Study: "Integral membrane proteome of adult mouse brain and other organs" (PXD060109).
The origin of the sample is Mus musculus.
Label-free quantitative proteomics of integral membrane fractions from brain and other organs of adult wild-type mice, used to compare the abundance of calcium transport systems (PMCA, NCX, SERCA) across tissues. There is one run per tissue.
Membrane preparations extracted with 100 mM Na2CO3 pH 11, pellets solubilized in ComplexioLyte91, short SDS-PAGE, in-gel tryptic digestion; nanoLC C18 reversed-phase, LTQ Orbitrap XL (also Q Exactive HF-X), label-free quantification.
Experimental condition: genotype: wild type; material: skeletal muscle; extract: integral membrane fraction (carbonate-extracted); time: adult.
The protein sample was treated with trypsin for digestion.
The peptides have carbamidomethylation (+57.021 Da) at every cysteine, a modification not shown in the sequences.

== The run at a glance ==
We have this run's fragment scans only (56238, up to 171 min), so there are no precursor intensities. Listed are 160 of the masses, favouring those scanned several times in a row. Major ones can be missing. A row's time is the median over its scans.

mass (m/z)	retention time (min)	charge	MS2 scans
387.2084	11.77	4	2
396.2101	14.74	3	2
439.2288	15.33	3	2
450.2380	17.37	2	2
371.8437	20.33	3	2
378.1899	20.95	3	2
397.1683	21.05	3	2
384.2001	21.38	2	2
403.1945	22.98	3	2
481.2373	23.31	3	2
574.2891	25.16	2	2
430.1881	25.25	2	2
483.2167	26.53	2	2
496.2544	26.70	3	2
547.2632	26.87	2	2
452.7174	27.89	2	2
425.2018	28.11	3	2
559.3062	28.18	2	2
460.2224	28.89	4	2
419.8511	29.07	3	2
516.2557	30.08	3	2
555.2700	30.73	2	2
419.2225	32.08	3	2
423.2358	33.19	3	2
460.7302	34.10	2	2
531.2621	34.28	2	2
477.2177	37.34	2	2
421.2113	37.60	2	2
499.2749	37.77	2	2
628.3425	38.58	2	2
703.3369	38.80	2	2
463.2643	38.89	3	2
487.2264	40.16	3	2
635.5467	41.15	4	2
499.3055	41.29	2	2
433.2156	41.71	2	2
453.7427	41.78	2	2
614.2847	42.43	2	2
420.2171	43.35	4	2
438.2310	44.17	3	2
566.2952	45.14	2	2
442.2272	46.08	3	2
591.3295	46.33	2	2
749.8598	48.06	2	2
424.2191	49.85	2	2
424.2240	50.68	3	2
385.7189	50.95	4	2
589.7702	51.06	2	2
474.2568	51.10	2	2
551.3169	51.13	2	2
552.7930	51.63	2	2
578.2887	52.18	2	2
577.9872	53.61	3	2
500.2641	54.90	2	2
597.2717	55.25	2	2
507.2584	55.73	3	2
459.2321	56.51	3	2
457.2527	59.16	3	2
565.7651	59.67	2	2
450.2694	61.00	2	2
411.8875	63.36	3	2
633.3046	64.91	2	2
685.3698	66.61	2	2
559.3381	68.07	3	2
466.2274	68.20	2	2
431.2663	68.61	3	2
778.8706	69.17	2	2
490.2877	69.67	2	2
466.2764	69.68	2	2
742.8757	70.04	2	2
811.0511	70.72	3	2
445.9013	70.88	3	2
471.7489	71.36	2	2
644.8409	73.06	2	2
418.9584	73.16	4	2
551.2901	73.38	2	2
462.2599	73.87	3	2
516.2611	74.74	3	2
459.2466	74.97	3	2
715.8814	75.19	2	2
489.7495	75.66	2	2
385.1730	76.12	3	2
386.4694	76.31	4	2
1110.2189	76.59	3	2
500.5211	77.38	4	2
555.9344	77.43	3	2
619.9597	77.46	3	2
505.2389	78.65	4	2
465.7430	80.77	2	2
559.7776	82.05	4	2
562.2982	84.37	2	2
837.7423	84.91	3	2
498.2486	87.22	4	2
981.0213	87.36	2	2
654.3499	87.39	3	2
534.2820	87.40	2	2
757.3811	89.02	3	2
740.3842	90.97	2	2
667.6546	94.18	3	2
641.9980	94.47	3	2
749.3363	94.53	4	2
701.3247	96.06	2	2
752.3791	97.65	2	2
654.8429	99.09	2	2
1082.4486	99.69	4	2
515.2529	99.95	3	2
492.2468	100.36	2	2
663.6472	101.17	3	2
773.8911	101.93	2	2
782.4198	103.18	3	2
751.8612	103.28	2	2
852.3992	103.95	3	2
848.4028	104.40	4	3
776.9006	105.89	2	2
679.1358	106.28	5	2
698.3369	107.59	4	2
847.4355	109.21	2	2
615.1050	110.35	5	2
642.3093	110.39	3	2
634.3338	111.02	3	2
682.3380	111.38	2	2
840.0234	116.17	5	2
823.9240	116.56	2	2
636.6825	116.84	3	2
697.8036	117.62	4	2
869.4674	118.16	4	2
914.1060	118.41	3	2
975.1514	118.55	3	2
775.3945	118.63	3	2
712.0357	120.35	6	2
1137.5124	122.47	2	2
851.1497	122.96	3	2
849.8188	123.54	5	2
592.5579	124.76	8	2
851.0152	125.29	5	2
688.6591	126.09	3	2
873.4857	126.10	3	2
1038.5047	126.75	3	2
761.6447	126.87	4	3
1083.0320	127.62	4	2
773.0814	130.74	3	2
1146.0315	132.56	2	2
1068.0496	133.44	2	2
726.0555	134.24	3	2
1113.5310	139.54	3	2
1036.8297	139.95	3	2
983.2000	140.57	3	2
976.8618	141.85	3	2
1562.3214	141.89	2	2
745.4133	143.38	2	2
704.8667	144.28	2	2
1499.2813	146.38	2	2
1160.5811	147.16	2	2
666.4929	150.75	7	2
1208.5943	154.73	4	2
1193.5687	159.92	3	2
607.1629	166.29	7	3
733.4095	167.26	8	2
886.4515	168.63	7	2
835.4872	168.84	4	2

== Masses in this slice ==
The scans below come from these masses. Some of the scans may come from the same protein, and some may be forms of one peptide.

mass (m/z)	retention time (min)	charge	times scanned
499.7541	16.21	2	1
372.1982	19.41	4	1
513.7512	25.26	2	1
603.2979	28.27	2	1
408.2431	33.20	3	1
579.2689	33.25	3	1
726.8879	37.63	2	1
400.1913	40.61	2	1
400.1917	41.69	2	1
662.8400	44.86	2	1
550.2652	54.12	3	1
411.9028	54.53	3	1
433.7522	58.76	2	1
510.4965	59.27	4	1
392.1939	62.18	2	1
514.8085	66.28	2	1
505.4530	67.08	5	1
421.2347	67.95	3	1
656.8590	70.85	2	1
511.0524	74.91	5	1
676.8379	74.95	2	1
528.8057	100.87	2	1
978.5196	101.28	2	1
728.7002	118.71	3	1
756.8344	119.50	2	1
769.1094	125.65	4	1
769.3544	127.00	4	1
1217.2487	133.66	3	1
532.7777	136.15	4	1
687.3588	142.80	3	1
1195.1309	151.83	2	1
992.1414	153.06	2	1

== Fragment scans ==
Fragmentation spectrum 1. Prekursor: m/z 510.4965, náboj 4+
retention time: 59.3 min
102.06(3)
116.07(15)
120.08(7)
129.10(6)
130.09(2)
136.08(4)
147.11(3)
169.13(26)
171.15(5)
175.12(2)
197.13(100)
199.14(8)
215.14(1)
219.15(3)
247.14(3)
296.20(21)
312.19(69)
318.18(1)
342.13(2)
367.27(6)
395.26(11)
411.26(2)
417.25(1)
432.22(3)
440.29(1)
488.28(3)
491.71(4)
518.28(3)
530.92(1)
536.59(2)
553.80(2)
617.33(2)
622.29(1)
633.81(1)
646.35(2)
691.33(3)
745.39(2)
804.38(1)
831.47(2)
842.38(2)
Identified fragments:
m/z 147.11: y1
m/z 646.35: y6
m/z 831.47: y8
m/z 518.28: y10 2+
m/z 553.80: y11 2+
m/z 633.81: y12 2+
m/z 691.33: y13 2+
m/z 804.38: y15 2+
m/z 536.59: y15 3+
m/z 247.14: b2
m/z 318.18: b3
m/z 432.22: b4
m/z 129.10: y1-H2O
m/z 130.09: y1-NH3
m/z 219.15: a2
m/z 102.06: imm(E)
m/z 120.08: imm(F)
Proposed peptide: VFANPEDCAGFGKGENAKK (90%)
Probable second peptide in the scan: IGGHGAEYGAEALER [z=3] - y1 175.12, y3 417.25, y4 488.28, y5 617.33, b7 622.29, y7 745.39, b9 842.38

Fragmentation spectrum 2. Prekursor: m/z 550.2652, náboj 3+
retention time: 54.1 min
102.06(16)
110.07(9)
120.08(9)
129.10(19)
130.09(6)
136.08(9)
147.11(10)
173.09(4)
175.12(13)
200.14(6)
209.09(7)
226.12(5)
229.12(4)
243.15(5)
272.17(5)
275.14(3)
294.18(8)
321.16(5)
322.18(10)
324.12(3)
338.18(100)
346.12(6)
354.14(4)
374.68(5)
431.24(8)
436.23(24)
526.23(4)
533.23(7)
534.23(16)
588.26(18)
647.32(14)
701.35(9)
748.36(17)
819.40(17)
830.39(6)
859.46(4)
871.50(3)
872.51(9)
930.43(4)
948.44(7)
Identified fragments:
m/z 147.11: y1
m/z 294.18: y2
m/z 431.24: y3
m/z 647.32: y5
m/z 748.36: y6
m/z 374.68: y6 2+
m/z 819.40: y7
m/z 948.44: y8
m/z 243.15: b2
m/z 588.26: b5
m/z 701.35: b6
m/z 830.39: b7
m/z 129.10: y1-H2O
m/z 130.09: y1-NH3
m/z 930.43: y8-H2O
m/z 226.12: b2-NH3
m/z 346.12: internal-TED
m/z 354.14: internal-SEH
m/z 102.06: imm(E)
m/z 110.07: imm(H)
m/z 120.08: imm(F)
Proposed peptide: NKTEDLEATSEHFK (99%)

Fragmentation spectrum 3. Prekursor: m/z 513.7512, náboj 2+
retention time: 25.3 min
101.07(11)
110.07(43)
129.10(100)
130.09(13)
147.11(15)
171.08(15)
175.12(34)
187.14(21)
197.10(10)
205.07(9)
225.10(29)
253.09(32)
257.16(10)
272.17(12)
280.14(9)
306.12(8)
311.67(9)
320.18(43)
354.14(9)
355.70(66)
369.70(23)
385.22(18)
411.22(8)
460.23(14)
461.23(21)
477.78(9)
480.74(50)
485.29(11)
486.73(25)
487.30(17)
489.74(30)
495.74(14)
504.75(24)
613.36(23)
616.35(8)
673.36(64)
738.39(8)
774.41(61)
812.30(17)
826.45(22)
Identified fragments:
m/z 175.12: y1
m/z 487.30: y5
m/z 616.35: y6
m/z 673.36: y7
m/z 774.41: y8
m/z 253.09: b2
m/z 354.14: b3
m/z 257.16: y2-NH3
m/z 225.10: a2
m/z 504.75: precursor-H2O 2+
m/z 110.07: imm(H)
Proposed peptide: (fo)-SHTGEAAAVR (65%); S(fo)HTGEAAAVR (25%)
Positional isomers that this scan does not fully resolve.

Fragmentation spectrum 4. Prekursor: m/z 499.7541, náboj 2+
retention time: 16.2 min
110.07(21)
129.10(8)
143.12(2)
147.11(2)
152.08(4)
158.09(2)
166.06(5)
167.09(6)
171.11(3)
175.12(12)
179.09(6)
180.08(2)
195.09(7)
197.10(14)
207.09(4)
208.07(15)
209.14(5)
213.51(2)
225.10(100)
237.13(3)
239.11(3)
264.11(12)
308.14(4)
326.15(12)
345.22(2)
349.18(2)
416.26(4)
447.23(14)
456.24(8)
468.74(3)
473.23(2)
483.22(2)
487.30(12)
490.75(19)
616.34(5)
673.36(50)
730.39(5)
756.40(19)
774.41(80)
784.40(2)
Identified fragments:
m/z 175.12: y1
m/z 345.22: y3
m/z 416.26: y4
m/z 487.30: y5
m/z 616.34: y6
m/z 673.36: y7
m/z 774.41: y8
m/z 456.24: y9 2+
m/z 225.10: b2
m/z 326.15: b3
m/z 158.09: y1-NH3
m/z 756.40: y8-H2O
m/z 447.23: y9-H2O 2+
m/z 207.09: b2-H2O
m/z 308.14: b3-H2O
m/z 197.10: a2
m/z 490.75: precursor-H2O 2+
m/z 143.12: internal-AV-CO
m/z 171.11: internal-AV
m/z 239.11: internal-HT
m/z 110.07: imm(H)
Proposed peptide: SHTGEAAAVR (99%)

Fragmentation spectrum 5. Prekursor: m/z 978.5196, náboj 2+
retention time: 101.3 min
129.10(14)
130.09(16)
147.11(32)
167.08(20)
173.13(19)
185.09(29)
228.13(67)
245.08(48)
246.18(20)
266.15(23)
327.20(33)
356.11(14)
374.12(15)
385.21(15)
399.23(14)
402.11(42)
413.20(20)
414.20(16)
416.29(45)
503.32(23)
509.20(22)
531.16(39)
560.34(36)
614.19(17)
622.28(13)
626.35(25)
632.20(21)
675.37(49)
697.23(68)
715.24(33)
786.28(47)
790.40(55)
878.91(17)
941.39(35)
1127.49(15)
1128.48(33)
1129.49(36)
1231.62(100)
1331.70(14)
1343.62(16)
Identified fragments:
m/z 147.11: y1
m/z 1231.62: y12
m/z 228.13: b2
m/z 327.20: b3
m/z 626.35: b6
m/z 129.10: y1-H2O
m/z 130.09: y1-NH3
m/z 399.23: internal-VLDA
Proposed peptide: VQVLDAVPTNGLTDADVTK (90%)

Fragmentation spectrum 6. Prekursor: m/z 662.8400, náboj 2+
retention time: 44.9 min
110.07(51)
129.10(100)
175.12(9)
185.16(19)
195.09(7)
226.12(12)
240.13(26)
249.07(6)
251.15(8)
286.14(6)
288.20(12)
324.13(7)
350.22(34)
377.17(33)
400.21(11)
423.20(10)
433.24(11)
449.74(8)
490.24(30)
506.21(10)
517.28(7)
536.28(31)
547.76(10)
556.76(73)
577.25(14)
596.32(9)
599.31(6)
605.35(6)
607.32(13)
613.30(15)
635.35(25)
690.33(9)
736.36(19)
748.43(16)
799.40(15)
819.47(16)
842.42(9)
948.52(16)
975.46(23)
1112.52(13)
Identified fragments:
m/z 249.07: y2
m/z 377.17: y3
m/z 506.21: y4
m/z 577.25: y5
m/z 690.33: y6
m/z 975.46: y9
m/z 1112.52: y10
m/z 556.76: y10 2+
m/z 613.30: y11 2+
m/z 350.22: b3
m/z 536.28: b5
m/z 635.35: b6
m/z 748.43: b7
m/z 819.47: b8
m/z 948.52: b9
m/z 596.32: b11 2+
m/z 547.76: y10-H2O 2+
m/z 185.16: a2
m/z 195.09: internal-HG
m/z 251.15: internal-LH
m/z 286.14: internal-GEV
m/z 324.13: internal-HGE
m/z 423.20: internal-HGEV
m/z 110.07: imm(H)
Proposed peptide: VLHGEVIAEKDD (99%)

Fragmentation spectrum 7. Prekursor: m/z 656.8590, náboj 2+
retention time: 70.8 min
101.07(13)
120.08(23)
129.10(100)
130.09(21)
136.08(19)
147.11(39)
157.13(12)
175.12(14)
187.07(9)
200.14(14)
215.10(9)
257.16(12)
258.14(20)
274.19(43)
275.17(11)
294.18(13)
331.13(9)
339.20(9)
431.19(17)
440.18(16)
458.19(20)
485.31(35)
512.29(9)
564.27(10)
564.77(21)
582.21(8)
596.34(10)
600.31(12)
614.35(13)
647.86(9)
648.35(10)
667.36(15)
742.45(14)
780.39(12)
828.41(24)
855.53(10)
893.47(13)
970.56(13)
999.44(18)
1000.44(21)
Identified fragments:
m/z 147.11: y1
m/z 275.17: y2
m/z 485.31: y4
m/z 614.35: y5
m/z 742.45: y6
m/z 855.53: y7
m/z 970.56: y8
m/z 215.10: b2
m/z 458.19: b4
m/z 828.41: b7
m/z 129.10: y1-H2O
m/z 130.09: y1-NH3
m/z 257.16: y2-H2O
m/z 258.14: y2-NH3
m/z 596.34: y5-H2O
m/z 440.18: b4-H2O
m/z 647.86: precursor-H2O 2+
m/z 648.35: precursor-NH3 2+
m/z 331.13: internal-SQD
m/z 339.20: internal-PLQ
m/z 101.07: imm(Q)
Proposed peptide: (fo)-VSQDLKEPLQK (85%)

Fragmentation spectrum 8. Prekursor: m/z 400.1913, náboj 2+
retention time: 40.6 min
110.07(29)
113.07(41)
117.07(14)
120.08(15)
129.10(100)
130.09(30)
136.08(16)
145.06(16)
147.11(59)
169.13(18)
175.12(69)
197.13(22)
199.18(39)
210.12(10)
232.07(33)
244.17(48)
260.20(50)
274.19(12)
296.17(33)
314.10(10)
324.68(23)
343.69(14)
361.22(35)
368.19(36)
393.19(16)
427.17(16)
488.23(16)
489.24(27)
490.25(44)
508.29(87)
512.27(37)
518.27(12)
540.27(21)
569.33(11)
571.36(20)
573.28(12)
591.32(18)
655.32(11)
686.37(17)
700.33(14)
Identified fragments:
m/z 175.12: y1
m/z 274.19: y2
m/z 361.22: y3
m/z 508.29: y4
m/z 655.32: y5
m/z 145.06: b2
m/z 591.32: y5-CH4SO
m/z 117.07: a2
m/z 368.19: precursor-CH4SO 2+
m/z 120.08: imm(F)
Proposed peptide: SGM(ox)FSVR (99%)

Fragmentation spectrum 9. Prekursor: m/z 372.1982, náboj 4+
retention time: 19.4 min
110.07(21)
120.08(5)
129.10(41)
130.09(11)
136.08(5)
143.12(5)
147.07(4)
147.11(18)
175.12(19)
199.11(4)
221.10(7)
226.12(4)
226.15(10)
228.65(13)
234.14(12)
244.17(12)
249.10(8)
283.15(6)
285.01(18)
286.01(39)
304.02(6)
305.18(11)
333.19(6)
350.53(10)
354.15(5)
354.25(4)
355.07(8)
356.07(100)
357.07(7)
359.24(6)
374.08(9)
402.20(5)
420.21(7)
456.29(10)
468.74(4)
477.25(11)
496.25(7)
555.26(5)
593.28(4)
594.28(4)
Identified fragments: -
Proposed peptide: no confident match

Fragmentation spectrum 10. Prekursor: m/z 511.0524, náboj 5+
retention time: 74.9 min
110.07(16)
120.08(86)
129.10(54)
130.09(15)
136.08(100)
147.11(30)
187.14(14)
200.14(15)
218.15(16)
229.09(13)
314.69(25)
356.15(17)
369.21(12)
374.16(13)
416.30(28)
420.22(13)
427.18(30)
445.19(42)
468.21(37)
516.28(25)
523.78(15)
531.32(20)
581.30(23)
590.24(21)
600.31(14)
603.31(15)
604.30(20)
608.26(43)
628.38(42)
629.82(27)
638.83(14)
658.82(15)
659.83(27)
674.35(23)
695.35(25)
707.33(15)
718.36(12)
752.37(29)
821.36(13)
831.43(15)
Identified fragments:
m/z 147.11: y1
m/z 218.15: y2
m/z 531.32: y5
m/z 831.43: y7
m/z 659.83: y11 2+
m/z 695.35: y12 2+
m/z 752.37: y13 2+
m/z 374.16: b3
m/z 445.19: b4
m/z 608.26: b5
m/z 707.33: b6
m/z 821.36: b7
m/z 468.21: b8 2+
m/z 129.10: y1-H2O
m/z 130.09: y1-NH3
m/z 200.14: y2-H2O
m/z 600.31: y10-H2O 2+
m/z 356.15: b3-H2O
m/z 427.18: b4-H2O
m/z 590.24: b5-H2O
m/z 229.09: internal-NN
m/z 110.07: imm(H)
m/z 136.08: imm(Y)
Proposed peptide: (fo)-HHAAYVNNLNATEEKYHEALAK (90%)

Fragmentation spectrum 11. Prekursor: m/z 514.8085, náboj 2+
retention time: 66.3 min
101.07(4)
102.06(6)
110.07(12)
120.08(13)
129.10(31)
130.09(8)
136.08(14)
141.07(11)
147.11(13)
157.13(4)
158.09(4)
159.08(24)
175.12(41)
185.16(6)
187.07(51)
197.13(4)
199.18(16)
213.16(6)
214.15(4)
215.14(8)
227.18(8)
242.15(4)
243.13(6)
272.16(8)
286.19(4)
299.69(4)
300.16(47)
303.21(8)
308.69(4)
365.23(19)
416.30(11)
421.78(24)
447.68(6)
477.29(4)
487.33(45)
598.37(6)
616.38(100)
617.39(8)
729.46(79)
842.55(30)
Identified fragments:
m/z 175.12: y1
m/z 303.21: y2
m/z 416.30: y3
m/z 487.33: y4
m/z 616.38: y5
m/z 308.69: y5 2+
m/z 729.46: y6
m/z 365.23: y6 2+
m/z 842.55: y7
m/z 421.78: y7 2+
m/z 187.07: b2
m/z 300.16: b3
m/z 158.09: y1-NH3
m/z 286.19: y2-NH3
m/z 598.37: y5-H2O
m/z 299.69: y5-H2O 2+
m/z 477.29: y8-H2O 2+
m/z 159.08: a2
m/z 272.16: a3
m/z 199.18: internal-LL-CO
m/z 215.14: internal-EL-CO
m/z 227.18: internal-LL
m/z 243.13: internal-EL
m/z 102.06: imm(E)
Proposed peptide: GELLEAIKR (99%)

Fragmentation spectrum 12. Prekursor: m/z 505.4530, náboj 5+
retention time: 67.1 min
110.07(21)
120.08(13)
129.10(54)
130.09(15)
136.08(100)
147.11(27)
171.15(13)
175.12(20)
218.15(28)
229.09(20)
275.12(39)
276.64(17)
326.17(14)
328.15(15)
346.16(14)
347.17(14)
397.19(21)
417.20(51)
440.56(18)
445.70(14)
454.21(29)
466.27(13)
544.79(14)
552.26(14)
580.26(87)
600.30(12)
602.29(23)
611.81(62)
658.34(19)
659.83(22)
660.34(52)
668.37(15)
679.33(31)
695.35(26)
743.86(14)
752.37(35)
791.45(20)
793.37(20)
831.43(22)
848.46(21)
Compared with scan 10, the neutral mass is about 28.00 Da lighter. The peaks in common include scan 10's y1, y2, y7, y11 2+, y12 2+ and y13 2+. Moved by the same mass: that scan's b3 to 346.16, b4 to 417.20, b5 to 580.26, b6 to 679.33, b7 to 793.37.
Identified fragments:
m/z 147.11: y1
m/z 218.15: y2
m/z 668.37: y6
m/z 831.43: y7
m/z 544.79: y9 2+
m/z 659.83: y11 2+
m/z 695.35: y12 2+
m/z 752.37: y13 2+
m/z 275.12: b2
m/z 346.16: b3
m/z 417.20: b4
m/z 580.26: b5
m/z 679.33: b6
m/z 793.37: b7
m/z 397.19: b7 2+
m/z 454.21: b8 2+
m/z 129.10: y1-H2O
m/z 130.09: y1-NH3
m/z 600.30: y10-H2O 2+
m/z 743.86: y13-NH3 2+
m/z 328.15: b3-H2O
m/z 445.70: b8-NH3 2+
m/z 552.26: a5
m/z 229.09: internal-NN
m/z 110.07: imm(H)
m/z 136.08: imm(Y)
Proposed peptide: HHAAYVNNLNATEEKYHEALAK (99%)
Probable second peptide in the scan: VKQDMPPPGGYGPIDYKR [z=4] - y1 175.12, y3 466.27, b5 602.29, y6 791.45, y7 848.46

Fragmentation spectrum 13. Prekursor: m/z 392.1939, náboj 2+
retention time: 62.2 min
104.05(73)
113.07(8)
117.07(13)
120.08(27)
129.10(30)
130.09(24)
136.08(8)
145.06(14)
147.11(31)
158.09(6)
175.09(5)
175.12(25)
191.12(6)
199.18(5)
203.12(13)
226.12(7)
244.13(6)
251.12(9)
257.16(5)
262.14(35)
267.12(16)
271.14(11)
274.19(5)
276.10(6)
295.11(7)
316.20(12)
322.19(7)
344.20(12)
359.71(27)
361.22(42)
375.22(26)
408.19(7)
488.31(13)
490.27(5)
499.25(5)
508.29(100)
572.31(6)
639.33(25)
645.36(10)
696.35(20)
Against scan 8, this peptide measures about 15.99 Da lighter. Recurring here: scan 8's b2, y1, y2, y3 and y4. Shifted by that mass: that scan's y5 to 639.33.
Identified fragments:
m/z 175.12: y1
m/z 274.19: y2
m/z 361.22: y3
m/z 508.29: y4
m/z 639.33: y5
m/z 696.35: y6
m/z 145.06: b2
m/z 276.10: b3
m/z 158.09: y1-NH3
m/z 257.16: y2-NH3
m/z 344.20: y3-NH3
m/z 490.27: y4-H2O
m/z 117.07: a2
m/z 104.05: imm(M)
m/z 120.08: imm(F)
Proposed peptide: SGMFSVR (99%)

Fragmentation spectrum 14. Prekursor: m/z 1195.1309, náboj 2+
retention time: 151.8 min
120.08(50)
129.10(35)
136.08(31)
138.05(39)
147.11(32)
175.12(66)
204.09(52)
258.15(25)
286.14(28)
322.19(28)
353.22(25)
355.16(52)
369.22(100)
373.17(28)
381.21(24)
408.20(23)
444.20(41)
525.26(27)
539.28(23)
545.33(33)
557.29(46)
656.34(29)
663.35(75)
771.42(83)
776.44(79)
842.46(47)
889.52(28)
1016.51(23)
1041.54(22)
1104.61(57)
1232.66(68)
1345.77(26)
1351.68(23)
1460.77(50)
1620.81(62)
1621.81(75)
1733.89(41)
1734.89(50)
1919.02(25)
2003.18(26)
Identified fragments:
m/z 175.12: y1
m/z 322.19: y2
m/z 663.35: y5
m/z 776.44: y6
m/z 889.52: y7
m/z 1104.61: y9
m/z 1232.66: y10
m/z 1345.77: y11
m/z 1460.77: y12
m/z 1620.81: y13
m/z 1733.89: y14
m/z 286.14: b3
m/z 373.17: b4
m/z 355.16: b4-H2O
m/z 525.26: b6-H2O
m/z 258.15: a3
m/z 120.08: imm(F)
m/z 1621.81: y13 13C
m/z 1734.89: y14 13C
Proposed peptide: VDASVALLCDIQNTIINNLFR (99%)

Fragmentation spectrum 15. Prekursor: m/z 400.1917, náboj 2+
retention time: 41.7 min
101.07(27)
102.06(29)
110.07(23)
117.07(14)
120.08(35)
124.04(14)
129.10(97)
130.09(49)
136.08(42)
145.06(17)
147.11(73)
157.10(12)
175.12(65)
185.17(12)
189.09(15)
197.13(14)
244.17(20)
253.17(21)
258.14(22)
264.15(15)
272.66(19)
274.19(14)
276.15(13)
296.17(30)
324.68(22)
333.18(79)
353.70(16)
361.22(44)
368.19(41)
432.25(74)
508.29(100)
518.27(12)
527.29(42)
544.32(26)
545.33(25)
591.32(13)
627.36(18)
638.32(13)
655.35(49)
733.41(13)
Same precursor as scan 8. Shared peaks include that scan's b2, y1, y2, y3 and y4.
Identified fragments:
m/z 175.12: y1
m/z 274.19: y2
m/z 361.22: y3
m/z 508.29: y4
m/z 145.06: b2
m/z 591.32: y5-CH4SO
m/z 117.07: a2
m/z 368.19: precursor-CH4SO 2+
m/z 120.08: imm(F)
Proposed peptide: SGM(ox)FSVR (99%)
Probable second peptide in the scan: LREQQLVGEK [z=3] - y1 147.11, y2 276.15, y3 333.18, y4 432.25, b4 527.29, y5 545.33, b5 655.35

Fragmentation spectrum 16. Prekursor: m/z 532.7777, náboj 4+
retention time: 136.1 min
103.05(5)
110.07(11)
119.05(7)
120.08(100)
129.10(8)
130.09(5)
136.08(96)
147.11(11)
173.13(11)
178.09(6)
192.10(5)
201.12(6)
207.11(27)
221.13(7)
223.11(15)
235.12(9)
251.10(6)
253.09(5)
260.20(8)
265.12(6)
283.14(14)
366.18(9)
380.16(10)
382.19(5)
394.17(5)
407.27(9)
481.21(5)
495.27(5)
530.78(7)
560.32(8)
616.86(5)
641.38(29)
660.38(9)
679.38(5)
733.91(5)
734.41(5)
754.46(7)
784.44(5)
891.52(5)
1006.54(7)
Identified fragments:
m/z 147.11: y1
m/z 260.20: y2
m/z 407.27: y3
m/z 641.38: y5
m/z 754.46: y6
m/z 891.52: y7
m/z 1006.54: y8
m/z 560.32: y9 2+
m/z 616.86: y10 2+
m/z 660.38: y11 2+
m/z 733.91: y12 2+
m/z 784.44: y13 2+
m/z 251.10: b2
m/z 129.10: y1-H2O
m/z 130.09: y1-NH3
m/z 380.16: b3-H2O
m/z 223.11: a2
m/z 173.13: internal-SL-CO
m/z 201.12: internal-SL
m/z 235.12: internal-PH
m/z 253.09: internal-DH
m/z 265.12: internal-YT
m/z 366.18: internal-LDH
m/z 382.19: internal-PHF
m/z 495.27: internal-LPHF
m/z 110.07: imm(H)
m/z 120.08: imm(F)
m/z 136.08: imm(Y)
m/z 734.41: y12 2+ 13C
Proposed peptide: YSFYTFSLLDHLPHFIK (99%)

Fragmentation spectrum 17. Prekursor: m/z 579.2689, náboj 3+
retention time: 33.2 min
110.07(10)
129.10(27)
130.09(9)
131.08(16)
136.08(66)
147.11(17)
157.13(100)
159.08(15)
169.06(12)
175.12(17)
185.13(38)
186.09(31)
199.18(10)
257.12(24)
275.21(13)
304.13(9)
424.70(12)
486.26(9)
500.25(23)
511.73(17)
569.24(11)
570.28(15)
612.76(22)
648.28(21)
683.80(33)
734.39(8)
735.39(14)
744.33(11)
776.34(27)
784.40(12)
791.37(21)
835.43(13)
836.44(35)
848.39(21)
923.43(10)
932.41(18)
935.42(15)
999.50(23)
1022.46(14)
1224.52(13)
Identified fragments:
m/z 175.12: y1
m/z 791.37: y6
m/z 848.39: y7
m/z 424.70: y7 2+
m/z 935.42: y8
m/z 1022.46: y9
m/z 511.73: y9 2+
m/z 569.24: y10 2+
m/z 1224.52: y11
m/z 612.76: y11 2+
m/z 648.28: y12 2+
m/z 683.80: y13 2+
m/z 776.34: y15 2+
m/z 185.13: b2
m/z 784.40: y7-CH4SO
m/z 744.33: y15-CH4SO 2+
m/z 157.13: a2
m/z 131.08: internal-AS-CO
m/z 159.08: internal-AS
m/z 186.09: internal-GQ
m/z 257.12: internal-GQA
Proposed peptide: ALGQAASDSSGPEDM(ox)KR (99%)

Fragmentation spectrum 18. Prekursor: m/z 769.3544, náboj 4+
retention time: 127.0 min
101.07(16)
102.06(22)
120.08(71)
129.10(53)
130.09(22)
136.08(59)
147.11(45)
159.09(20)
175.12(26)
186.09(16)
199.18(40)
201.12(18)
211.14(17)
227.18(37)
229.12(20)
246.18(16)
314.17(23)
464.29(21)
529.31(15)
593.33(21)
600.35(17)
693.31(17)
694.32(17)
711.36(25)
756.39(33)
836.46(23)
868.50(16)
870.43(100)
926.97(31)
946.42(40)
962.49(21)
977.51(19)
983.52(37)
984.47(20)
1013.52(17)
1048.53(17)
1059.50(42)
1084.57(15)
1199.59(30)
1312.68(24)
Identified fragments:
m/z 147.11: y1
m/z 246.18: y2
m/z 464.29: y4
m/z 593.33: y5
m/z 756.39: y6
m/z 870.43: y7
m/z 983.52: y8
m/z 946.42: b8
m/z 1059.50: b9
m/z 129.10: y1-H2O
m/z 130.09: y1-NH3
m/z 693.31: y12-NH3 2+
m/z 186.09: internal-GQ
m/z 199.18: internal-LL-CO
m/z 201.12: internal-EV-CO
m/z 227.18: internal-LL
m/z 229.12: internal-EV
m/z 314.17: internal-EAL
m/z 101.07: imm(Q)
m/z 102.06: imm(E)
m/z 120.08: imm(F)
m/z 136.08: imm(Y)
Proposed peptide: MKEEEVEALLAGQEDSN(deam)GCINYEAFVK (75%)

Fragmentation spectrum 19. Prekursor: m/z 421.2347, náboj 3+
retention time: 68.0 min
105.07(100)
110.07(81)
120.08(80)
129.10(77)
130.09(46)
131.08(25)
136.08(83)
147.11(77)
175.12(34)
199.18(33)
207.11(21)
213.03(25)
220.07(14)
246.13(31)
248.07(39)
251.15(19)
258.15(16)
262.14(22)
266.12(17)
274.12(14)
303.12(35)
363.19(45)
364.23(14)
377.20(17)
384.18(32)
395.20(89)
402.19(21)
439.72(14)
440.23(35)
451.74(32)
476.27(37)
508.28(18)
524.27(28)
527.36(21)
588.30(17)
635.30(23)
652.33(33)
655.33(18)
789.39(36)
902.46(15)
Identified fragments:
m/z 147.11: y1
m/z 262.14: y2
m/z 363.19: y3
m/z 476.27: y4
m/z 303.12: b2
m/z 402.19: b3
m/z 129.10: y1-H2O
m/z 130.09: y1-NH3
m/z 384.18: b3-H2O
m/z 655.33: b6-H2O
m/z 110.07: imm(H)
Proposed peptide: (fo)-HHVLGTIITDK (50%)

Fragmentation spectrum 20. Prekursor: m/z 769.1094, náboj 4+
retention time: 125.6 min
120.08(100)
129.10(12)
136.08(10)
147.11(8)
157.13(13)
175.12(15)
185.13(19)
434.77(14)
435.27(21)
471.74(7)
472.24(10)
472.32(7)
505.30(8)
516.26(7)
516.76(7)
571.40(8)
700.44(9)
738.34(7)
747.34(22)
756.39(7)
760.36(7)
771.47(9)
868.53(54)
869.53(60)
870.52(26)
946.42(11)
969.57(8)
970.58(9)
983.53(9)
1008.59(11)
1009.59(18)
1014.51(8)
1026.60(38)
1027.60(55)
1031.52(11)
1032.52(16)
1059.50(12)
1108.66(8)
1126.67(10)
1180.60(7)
Identified fragments:
m/z 147.11: y1
m/z 756.39: y6
m/z 983.53: y8
m/z 946.42: b8
m/z 1059.50: b9
m/z 129.10: y1-H2O
m/z 120.08: imm(F)
m/z 136.08: imm(Y)
Proposed peptide: MKEEEVEALLAGQEDSNGCINYEAFVK (60%)
Probable second peptide in the scan: ALIGM(ox)TAGATGAFVGTPAEVALIR [z=3] - y1 175.12, b2 185.13, y4 472.32, y6 700.44, y7 771.47, y8 868.53, y9 969.57, y10 1026.60, b12 1031.52

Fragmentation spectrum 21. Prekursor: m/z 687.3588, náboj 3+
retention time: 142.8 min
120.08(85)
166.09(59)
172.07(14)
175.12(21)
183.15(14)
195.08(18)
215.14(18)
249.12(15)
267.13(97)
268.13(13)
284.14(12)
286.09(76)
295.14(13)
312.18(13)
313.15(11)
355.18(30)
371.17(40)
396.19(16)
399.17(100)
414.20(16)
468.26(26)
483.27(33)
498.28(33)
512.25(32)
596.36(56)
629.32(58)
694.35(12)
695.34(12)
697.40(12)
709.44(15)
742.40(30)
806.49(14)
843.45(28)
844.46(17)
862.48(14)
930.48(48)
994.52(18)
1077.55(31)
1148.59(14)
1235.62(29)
Identified fragments: -
Proposed peptide: no reliable match

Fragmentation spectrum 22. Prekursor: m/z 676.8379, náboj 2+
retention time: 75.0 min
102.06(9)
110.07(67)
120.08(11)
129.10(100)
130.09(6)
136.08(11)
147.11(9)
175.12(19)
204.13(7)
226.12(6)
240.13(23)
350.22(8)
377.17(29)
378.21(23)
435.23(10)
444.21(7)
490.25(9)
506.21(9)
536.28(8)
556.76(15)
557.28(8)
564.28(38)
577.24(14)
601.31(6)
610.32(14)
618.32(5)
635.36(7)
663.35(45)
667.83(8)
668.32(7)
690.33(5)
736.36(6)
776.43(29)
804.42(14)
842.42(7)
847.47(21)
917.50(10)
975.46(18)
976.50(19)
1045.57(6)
Against scan 6, the neutral mass is about 28.00 Da heavier. Shared peaks include scan 6's y3, y4, y5, y6, y9 and y10 2+. Moved by the same mass: scan 6's b3 to 378.21, b5 to 564.28, b6 to 663.35, b7 to 776.43, b8 to 847.47.
Identified fragments:
m/z 377.17: y3
m/z 506.21: y4
m/z 577.24: y5
m/z 690.33: y6
m/z 975.46: y9
m/z 556.76: y10 2+
m/z 378.21: b3
m/z 435.23: b4
m/z 564.28: b5
m/z 663.35: b6
m/z 776.43: b7
m/z 847.47: b8
m/z 976.50: b9
m/z 610.32: b11 2+
m/z 601.31: b11-H2O 2+
m/z 350.22: a3
m/z 536.28: a5
m/z 667.83: precursor-H2O 2+
m/z 444.21: internal-AEKD
m/z 102.06: imm(E)
m/z 110.07: imm(H)
Proposed peptide: (fo)-VLHGEVIAEKDD (90%)

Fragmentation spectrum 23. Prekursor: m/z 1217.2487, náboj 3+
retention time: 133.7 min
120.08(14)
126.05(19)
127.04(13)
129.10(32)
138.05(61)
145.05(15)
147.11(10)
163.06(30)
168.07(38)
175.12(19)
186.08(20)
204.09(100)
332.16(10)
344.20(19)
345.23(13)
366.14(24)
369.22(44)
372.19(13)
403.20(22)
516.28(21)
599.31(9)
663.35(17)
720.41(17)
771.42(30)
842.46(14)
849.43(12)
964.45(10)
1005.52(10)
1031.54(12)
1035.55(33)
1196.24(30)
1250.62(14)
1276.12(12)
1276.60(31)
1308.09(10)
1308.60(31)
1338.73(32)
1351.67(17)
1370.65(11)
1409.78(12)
Identified fragments:
m/z 175.12: y1
m/z 345.23: y3
m/z 720.41: y6
m/z 964.45: y17 2+
m/z 1308.09: y23 2+
m/z 1035.55: b8
m/z 120.08: imm(F)
Proposed peptide: KIEFEQFLPM(ox)MQAISNNKDQGGYEDFVEGLR (30%); KIEFEQFLPMM(ox)QAISNNKDQGGYEDFVEGLR (25%)
Positional isomers that this scan does not fully resolve.

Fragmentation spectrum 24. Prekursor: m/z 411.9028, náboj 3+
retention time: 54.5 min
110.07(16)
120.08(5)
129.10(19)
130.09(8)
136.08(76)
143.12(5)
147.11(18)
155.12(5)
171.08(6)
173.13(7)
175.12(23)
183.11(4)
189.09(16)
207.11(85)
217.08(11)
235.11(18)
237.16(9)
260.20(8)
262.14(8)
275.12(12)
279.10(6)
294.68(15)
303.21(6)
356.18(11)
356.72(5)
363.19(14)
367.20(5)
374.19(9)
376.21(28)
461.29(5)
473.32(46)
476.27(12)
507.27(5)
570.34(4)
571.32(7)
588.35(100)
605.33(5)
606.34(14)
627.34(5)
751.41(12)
Identified fragments:
m/z 147.11: y1
m/z 262.14: y2
m/z 363.19: y3
m/z 476.27: y4
m/z 275.12: b2
m/z 374.19: b3
m/z 129.10: y1-H2O
m/z 130.09: y1-NH3
m/z 356.18: b3-H2O
m/z 627.34: b6-H2O
m/z 110.07: imm(H)
Proposed peptide: HHVLGTIITDK (99%)

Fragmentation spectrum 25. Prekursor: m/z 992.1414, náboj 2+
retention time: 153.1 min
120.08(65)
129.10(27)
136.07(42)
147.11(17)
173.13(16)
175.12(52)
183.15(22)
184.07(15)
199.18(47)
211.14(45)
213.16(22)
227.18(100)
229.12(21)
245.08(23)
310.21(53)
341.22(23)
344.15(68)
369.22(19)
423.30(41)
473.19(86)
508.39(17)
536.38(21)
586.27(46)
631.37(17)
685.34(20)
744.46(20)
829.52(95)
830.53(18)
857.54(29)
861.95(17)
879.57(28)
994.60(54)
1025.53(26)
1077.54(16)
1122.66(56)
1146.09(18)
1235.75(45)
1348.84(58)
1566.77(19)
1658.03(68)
Identified fragments:
m/z 175.12: y1
m/z 631.37: y5
m/z 744.46: y6
m/z 857.54: y7
m/z 994.60: y8
m/z 1122.66: y9
m/z 1235.75: y10
m/z 1348.84: y11
m/z 1658.03: y14
m/z 829.52: y14 2+
m/z 227.18: b2
m/z 423.30: b4
m/z 536.38: b5
m/z 199.18: a2
m/z 183.15: internal-PL-CO
m/z 211.14: internal-PL
m/z 213.16: internal-LV
m/z 310.21: internal-LVP
Proposed peptide: LLVPLVLLQHLLLELTR (99%)

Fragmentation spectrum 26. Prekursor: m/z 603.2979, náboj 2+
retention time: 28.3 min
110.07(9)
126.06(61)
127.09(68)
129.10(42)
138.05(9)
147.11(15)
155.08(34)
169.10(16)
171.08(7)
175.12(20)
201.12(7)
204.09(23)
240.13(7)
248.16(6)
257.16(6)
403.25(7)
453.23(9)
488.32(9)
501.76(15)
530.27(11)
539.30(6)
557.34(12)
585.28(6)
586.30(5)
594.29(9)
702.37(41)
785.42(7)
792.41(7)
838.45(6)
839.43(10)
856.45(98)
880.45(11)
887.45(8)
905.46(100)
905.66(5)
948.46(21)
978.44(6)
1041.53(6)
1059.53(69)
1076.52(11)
Identified fragments: -
Proposed peptide: unidentified

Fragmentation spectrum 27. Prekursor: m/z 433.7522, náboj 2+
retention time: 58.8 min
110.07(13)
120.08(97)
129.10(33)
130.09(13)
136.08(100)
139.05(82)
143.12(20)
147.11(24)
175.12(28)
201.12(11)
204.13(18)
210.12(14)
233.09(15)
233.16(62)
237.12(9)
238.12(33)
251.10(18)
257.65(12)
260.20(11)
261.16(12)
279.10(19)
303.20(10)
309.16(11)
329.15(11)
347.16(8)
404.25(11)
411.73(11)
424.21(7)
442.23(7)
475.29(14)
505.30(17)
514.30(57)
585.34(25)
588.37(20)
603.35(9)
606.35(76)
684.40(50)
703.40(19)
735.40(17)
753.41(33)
Identified fragments:
m/z 147.11: y1
m/z 260.20: y2
m/z 505.30: y5
m/z 606.35: y6
m/z 753.41: y7
m/z 261.16: b2
m/z 129.10: y1-H2O
m/z 130.09: y1-NH3
m/z 201.12: y4-NH3 2+
m/z 735.40: y7-H2O
m/z 233.16: a2
m/z 347.16: internal-TSGT
m/z 120.08: imm(F)
Proposed peptide: LFTSGTIK (99%)

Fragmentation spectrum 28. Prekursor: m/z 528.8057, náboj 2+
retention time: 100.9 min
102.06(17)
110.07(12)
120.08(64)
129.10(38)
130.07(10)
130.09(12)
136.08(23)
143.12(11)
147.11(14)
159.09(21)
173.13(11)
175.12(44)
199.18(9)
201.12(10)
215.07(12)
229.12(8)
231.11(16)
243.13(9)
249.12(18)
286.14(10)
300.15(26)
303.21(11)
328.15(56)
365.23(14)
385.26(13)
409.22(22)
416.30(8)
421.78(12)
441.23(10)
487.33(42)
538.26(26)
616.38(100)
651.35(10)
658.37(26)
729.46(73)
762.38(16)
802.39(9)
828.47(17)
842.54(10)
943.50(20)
Against scan 11, this peptide measures about 27.99 Da heavier. The peaks in common include that scan's y2, y3, y4, y5, y6, y6 2+, y7 and y7 2+. Moved by the same mass: that scan's b2 to 215.07, b3 to 328.15.
Identified fragments:
m/z 175.12: y1
m/z 303.21: y2
m/z 416.30: y3
m/z 487.33: y4
m/z 616.38: y5
m/z 729.46: y6
m/z 365.23: y6 2+
m/z 842.54: y7
m/z 421.78: y7 2+
m/z 215.07: b2
m/z 328.15: b3
m/z 441.23: b4
m/z 300.15: a3
m/z 243.13: internal-EL
m/z 102.06: imm(E)
Proposed peptide: (fo)-GELLEAIKR (85%)

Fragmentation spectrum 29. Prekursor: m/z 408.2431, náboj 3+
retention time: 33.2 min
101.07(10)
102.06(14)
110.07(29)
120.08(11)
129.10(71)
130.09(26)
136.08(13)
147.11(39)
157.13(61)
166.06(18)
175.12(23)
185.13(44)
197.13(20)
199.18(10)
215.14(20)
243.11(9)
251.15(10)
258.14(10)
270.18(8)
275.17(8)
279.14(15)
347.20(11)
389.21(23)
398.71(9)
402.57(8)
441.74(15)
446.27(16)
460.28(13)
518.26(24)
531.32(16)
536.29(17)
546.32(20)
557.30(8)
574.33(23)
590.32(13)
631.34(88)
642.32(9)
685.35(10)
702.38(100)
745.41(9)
Identified fragments:
m/z 147.11: y1
m/z 347.20: y3
m/z 460.28: y4
m/z 745.41: y7
m/z 441.74: y8 2+
m/z 129.10: y1-H2O
m/z 130.09: y1-NH3
m/z 258.14: y2-H2O
m/z 402.57: precursor-NH3 3+
m/z 102.06: imm(E)
m/z 110.07: imm(H)
Proposed peptide: KVLHGEVIAEK (99%)

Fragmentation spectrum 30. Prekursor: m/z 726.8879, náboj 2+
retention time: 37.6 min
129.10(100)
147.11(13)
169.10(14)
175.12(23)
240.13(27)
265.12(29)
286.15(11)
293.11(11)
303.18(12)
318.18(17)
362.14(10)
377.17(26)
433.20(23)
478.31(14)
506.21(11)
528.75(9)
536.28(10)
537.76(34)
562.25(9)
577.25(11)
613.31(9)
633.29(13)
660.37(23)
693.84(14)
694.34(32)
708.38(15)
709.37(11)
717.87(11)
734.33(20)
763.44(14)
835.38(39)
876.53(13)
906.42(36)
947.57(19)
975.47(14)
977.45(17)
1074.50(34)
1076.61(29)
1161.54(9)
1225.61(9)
Compared with scan 6, this peptide measures about 128.10 Da heavier. Recurring here: that scan's y3, y4, y5, y9 and y11 2+. Shifted by that mass: that scan's b3 to 478.31 (b4 here), b6 to 763.44 (b7 here), b7 to 876.53 (b8 here), b8 to 947.57 (b9 here), b9 to 1076.61 (b10 here).
Identified fragments:
m/z 377.17: y3
m/z 506.21: y4
m/z 577.25: y5
m/z 975.47: y9
m/z 1225.61: y11
m/z 613.31: y11 2+
m/z 478.31: b4
m/z 763.44: b7
m/z 876.53: b8
m/z 947.57: b9
m/z 1076.61: b10
m/z 660.37: b12 2+
Proposed peptide: KVLHGEVIAEKDD (99%)

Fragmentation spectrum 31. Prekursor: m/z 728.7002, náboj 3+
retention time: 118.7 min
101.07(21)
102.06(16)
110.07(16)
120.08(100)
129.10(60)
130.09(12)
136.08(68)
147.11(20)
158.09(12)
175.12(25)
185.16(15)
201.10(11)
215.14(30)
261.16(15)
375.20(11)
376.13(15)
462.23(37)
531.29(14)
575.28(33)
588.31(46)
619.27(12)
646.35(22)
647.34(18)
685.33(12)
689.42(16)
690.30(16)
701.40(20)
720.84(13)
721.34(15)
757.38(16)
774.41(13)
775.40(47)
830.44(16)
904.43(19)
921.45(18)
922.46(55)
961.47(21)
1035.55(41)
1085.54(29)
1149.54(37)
Identified fragments:
m/z 147.11: y1
m/z 261.16: y2
m/z 375.20: y3
m/z 462.23: y4
m/z 646.35: y6
m/z 774.41: y7
m/z 921.45: y8
m/z 1149.54: y10
m/z 575.28: y10 2+
m/z 647.34: b5
m/z 775.40: b6
m/z 922.46: b7
m/z 1035.55: b8
m/z 129.10: y1-H2O
m/z 130.09: y1-NH3
m/z 904.43: y8-NH3
m/z 1085.54: y10-CH4SO
m/z 757.38: b6-H2O
m/z 376.13: internal-PMM(ox)
m/z 101.07: imm(Q)
m/z 102.06: imm(E)
m/z 120.08: imm(F)
Proposed peptide: KIEFEQFLPMM(ox)QAISNNK (95%)

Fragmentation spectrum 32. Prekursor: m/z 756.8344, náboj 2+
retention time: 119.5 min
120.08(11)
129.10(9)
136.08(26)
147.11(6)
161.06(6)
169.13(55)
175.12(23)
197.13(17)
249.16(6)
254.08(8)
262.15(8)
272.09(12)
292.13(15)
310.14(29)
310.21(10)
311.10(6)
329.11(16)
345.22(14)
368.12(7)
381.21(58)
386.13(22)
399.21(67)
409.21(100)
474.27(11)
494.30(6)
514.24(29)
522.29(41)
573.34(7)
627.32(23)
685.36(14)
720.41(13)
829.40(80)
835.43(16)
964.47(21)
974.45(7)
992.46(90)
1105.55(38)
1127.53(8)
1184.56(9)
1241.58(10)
Identified fragments:
m/z 175.12: y1
m/z 345.22: y3
m/z 474.27: y4
m/z 573.34: y5
m/z 720.41: y6
m/z 835.43: y7
m/z 964.47: y8
m/z 1127.53: y9
m/z 1184.56: y10
m/z 1241.58: y11
m/z 272.09: b2
m/z 329.11: b3
m/z 386.13: b4
m/z 254.08: b2-H2O
m/z 311.10: b3-H2O
m/z 368.12: b4-H2O
m/z 120.08: imm(F)
m/z 136.08: imm(Y)
Proposed peptide: (fo)-DQGGYEDFVEGLR (80%)

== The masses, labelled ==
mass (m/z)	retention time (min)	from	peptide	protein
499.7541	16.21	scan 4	SHTGEAAAVR	Bcl2l13
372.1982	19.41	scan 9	not assigned	-
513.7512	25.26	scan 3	(fo)-SHTGEAAAVR (site uncertain)	Bcl2l13
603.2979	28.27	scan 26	not assigned	-
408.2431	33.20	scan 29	KVLHGEVIAEK	Hacd1
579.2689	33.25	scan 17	ALGQAASDSSGPEDM(ox)KR	Nomo1
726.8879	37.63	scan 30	KVLHGEVIAEKDD	Hacd1
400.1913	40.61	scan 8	SGM(ox)FSVR	Hacd1
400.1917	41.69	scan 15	SGM(ox)FSVR	Hacd1
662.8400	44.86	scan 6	VLHGEVIAEKDD	Hacd1
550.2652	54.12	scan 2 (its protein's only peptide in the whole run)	NKTEDLEATSEHFK	Vamp8 (rests on one peptide)
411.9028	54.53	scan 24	HHVLGTIITDK	Nomo1
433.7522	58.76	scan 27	LFTSGTIK	Agpat2
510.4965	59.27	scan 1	VFANPEDCAGFGKGENAKK	Mgst1
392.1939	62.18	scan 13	SGMFSVR	Hacd1
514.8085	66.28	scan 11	GELLEAIKR	Sod2
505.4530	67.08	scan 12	HHAAYVNNLNATEEKYHEALAK	Sod2
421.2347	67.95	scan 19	(fo)-HHVLGTIITDK (uncertain)	Nomo1, if the peptide is right
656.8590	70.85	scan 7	(fo)-VSQDLKEPLQK	Bcl2l13
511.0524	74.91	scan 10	(fo)-HHAAYVNNLNATEEKYHEALAK	Sod2
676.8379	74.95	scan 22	(fo)-VLHGEVIAEKDD	Hacd1
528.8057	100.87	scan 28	(fo)-GELLEAIKR	Sod2
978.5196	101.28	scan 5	VQVLDAVPTNGLTDADVTK	Agpat2
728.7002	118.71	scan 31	KIEFEQFLPMM(ox)QAISNNK	Myl1
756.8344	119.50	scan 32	(fo)-DQGGYEDFVEGLR (uncertain)	Myl1, if the peptide is right
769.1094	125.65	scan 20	MKEEEVEALLAGQEDSNGCINYEAFVK (uncertain)	Myl1, if the peptide is right
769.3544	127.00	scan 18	MKEEEVEALLAGQEDSN(deam)GCINYEAFVK (uncertain)	Myl1, if the peptide is right
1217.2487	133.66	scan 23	KIEFEQFLPM(ox)MQAISNNKDQGGYEDFVEGLR (only a guess)	Myl1, if the peptide is right
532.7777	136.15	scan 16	YSFYTFSLLDHLPHFIK	Hacd1
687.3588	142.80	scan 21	not assigned	-
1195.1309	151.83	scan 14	VDASVALLCDIQNTIINNLFR	Acadsb
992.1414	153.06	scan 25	LLVPLVLLQHLLLELTR	Bcl2l13

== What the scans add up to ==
- Scans 3, 4, 7 and 25: 3 peptides of Bcl-2-like protein 13 (Bcl2l13, P59017). These scans cover residues 108-118, 150-166 and 387-396 of its 434 residues.
- Scans 5 and 27: 2 peptides of 1-acyl-sn-glycerol-3-phosphate acyltransferase beta (Agpat2, Q8K3K7). These scans cover residues 217-243 of its 278 residues.
- Scans 6, 8, 13, 15, 16, 22, 29 and 30: 5 peptides of Very-long-chain (3R)-3-hydroxyacyl-CoA dehydratase 1 (Hacd1, Q9QY80). These scans cover residues 176-192, 224-230 and 269-281 of its 281 residues.
- Scans 10, 11, 12 and 28: 2 peptides of Superoxide dismutase [Mn], mitochondrial (Sod2, P09671). These scans cover residues 54-75 and 115-123 of its 222 residues.
- Scans 17 and 24: 2 peptides of BOS complex subunit NOMO1 (Nomo1, Q6GQT9). These scans cover residues 658-668 and 1188-1204 of its 1214 residues. Scan 19 may belong here too.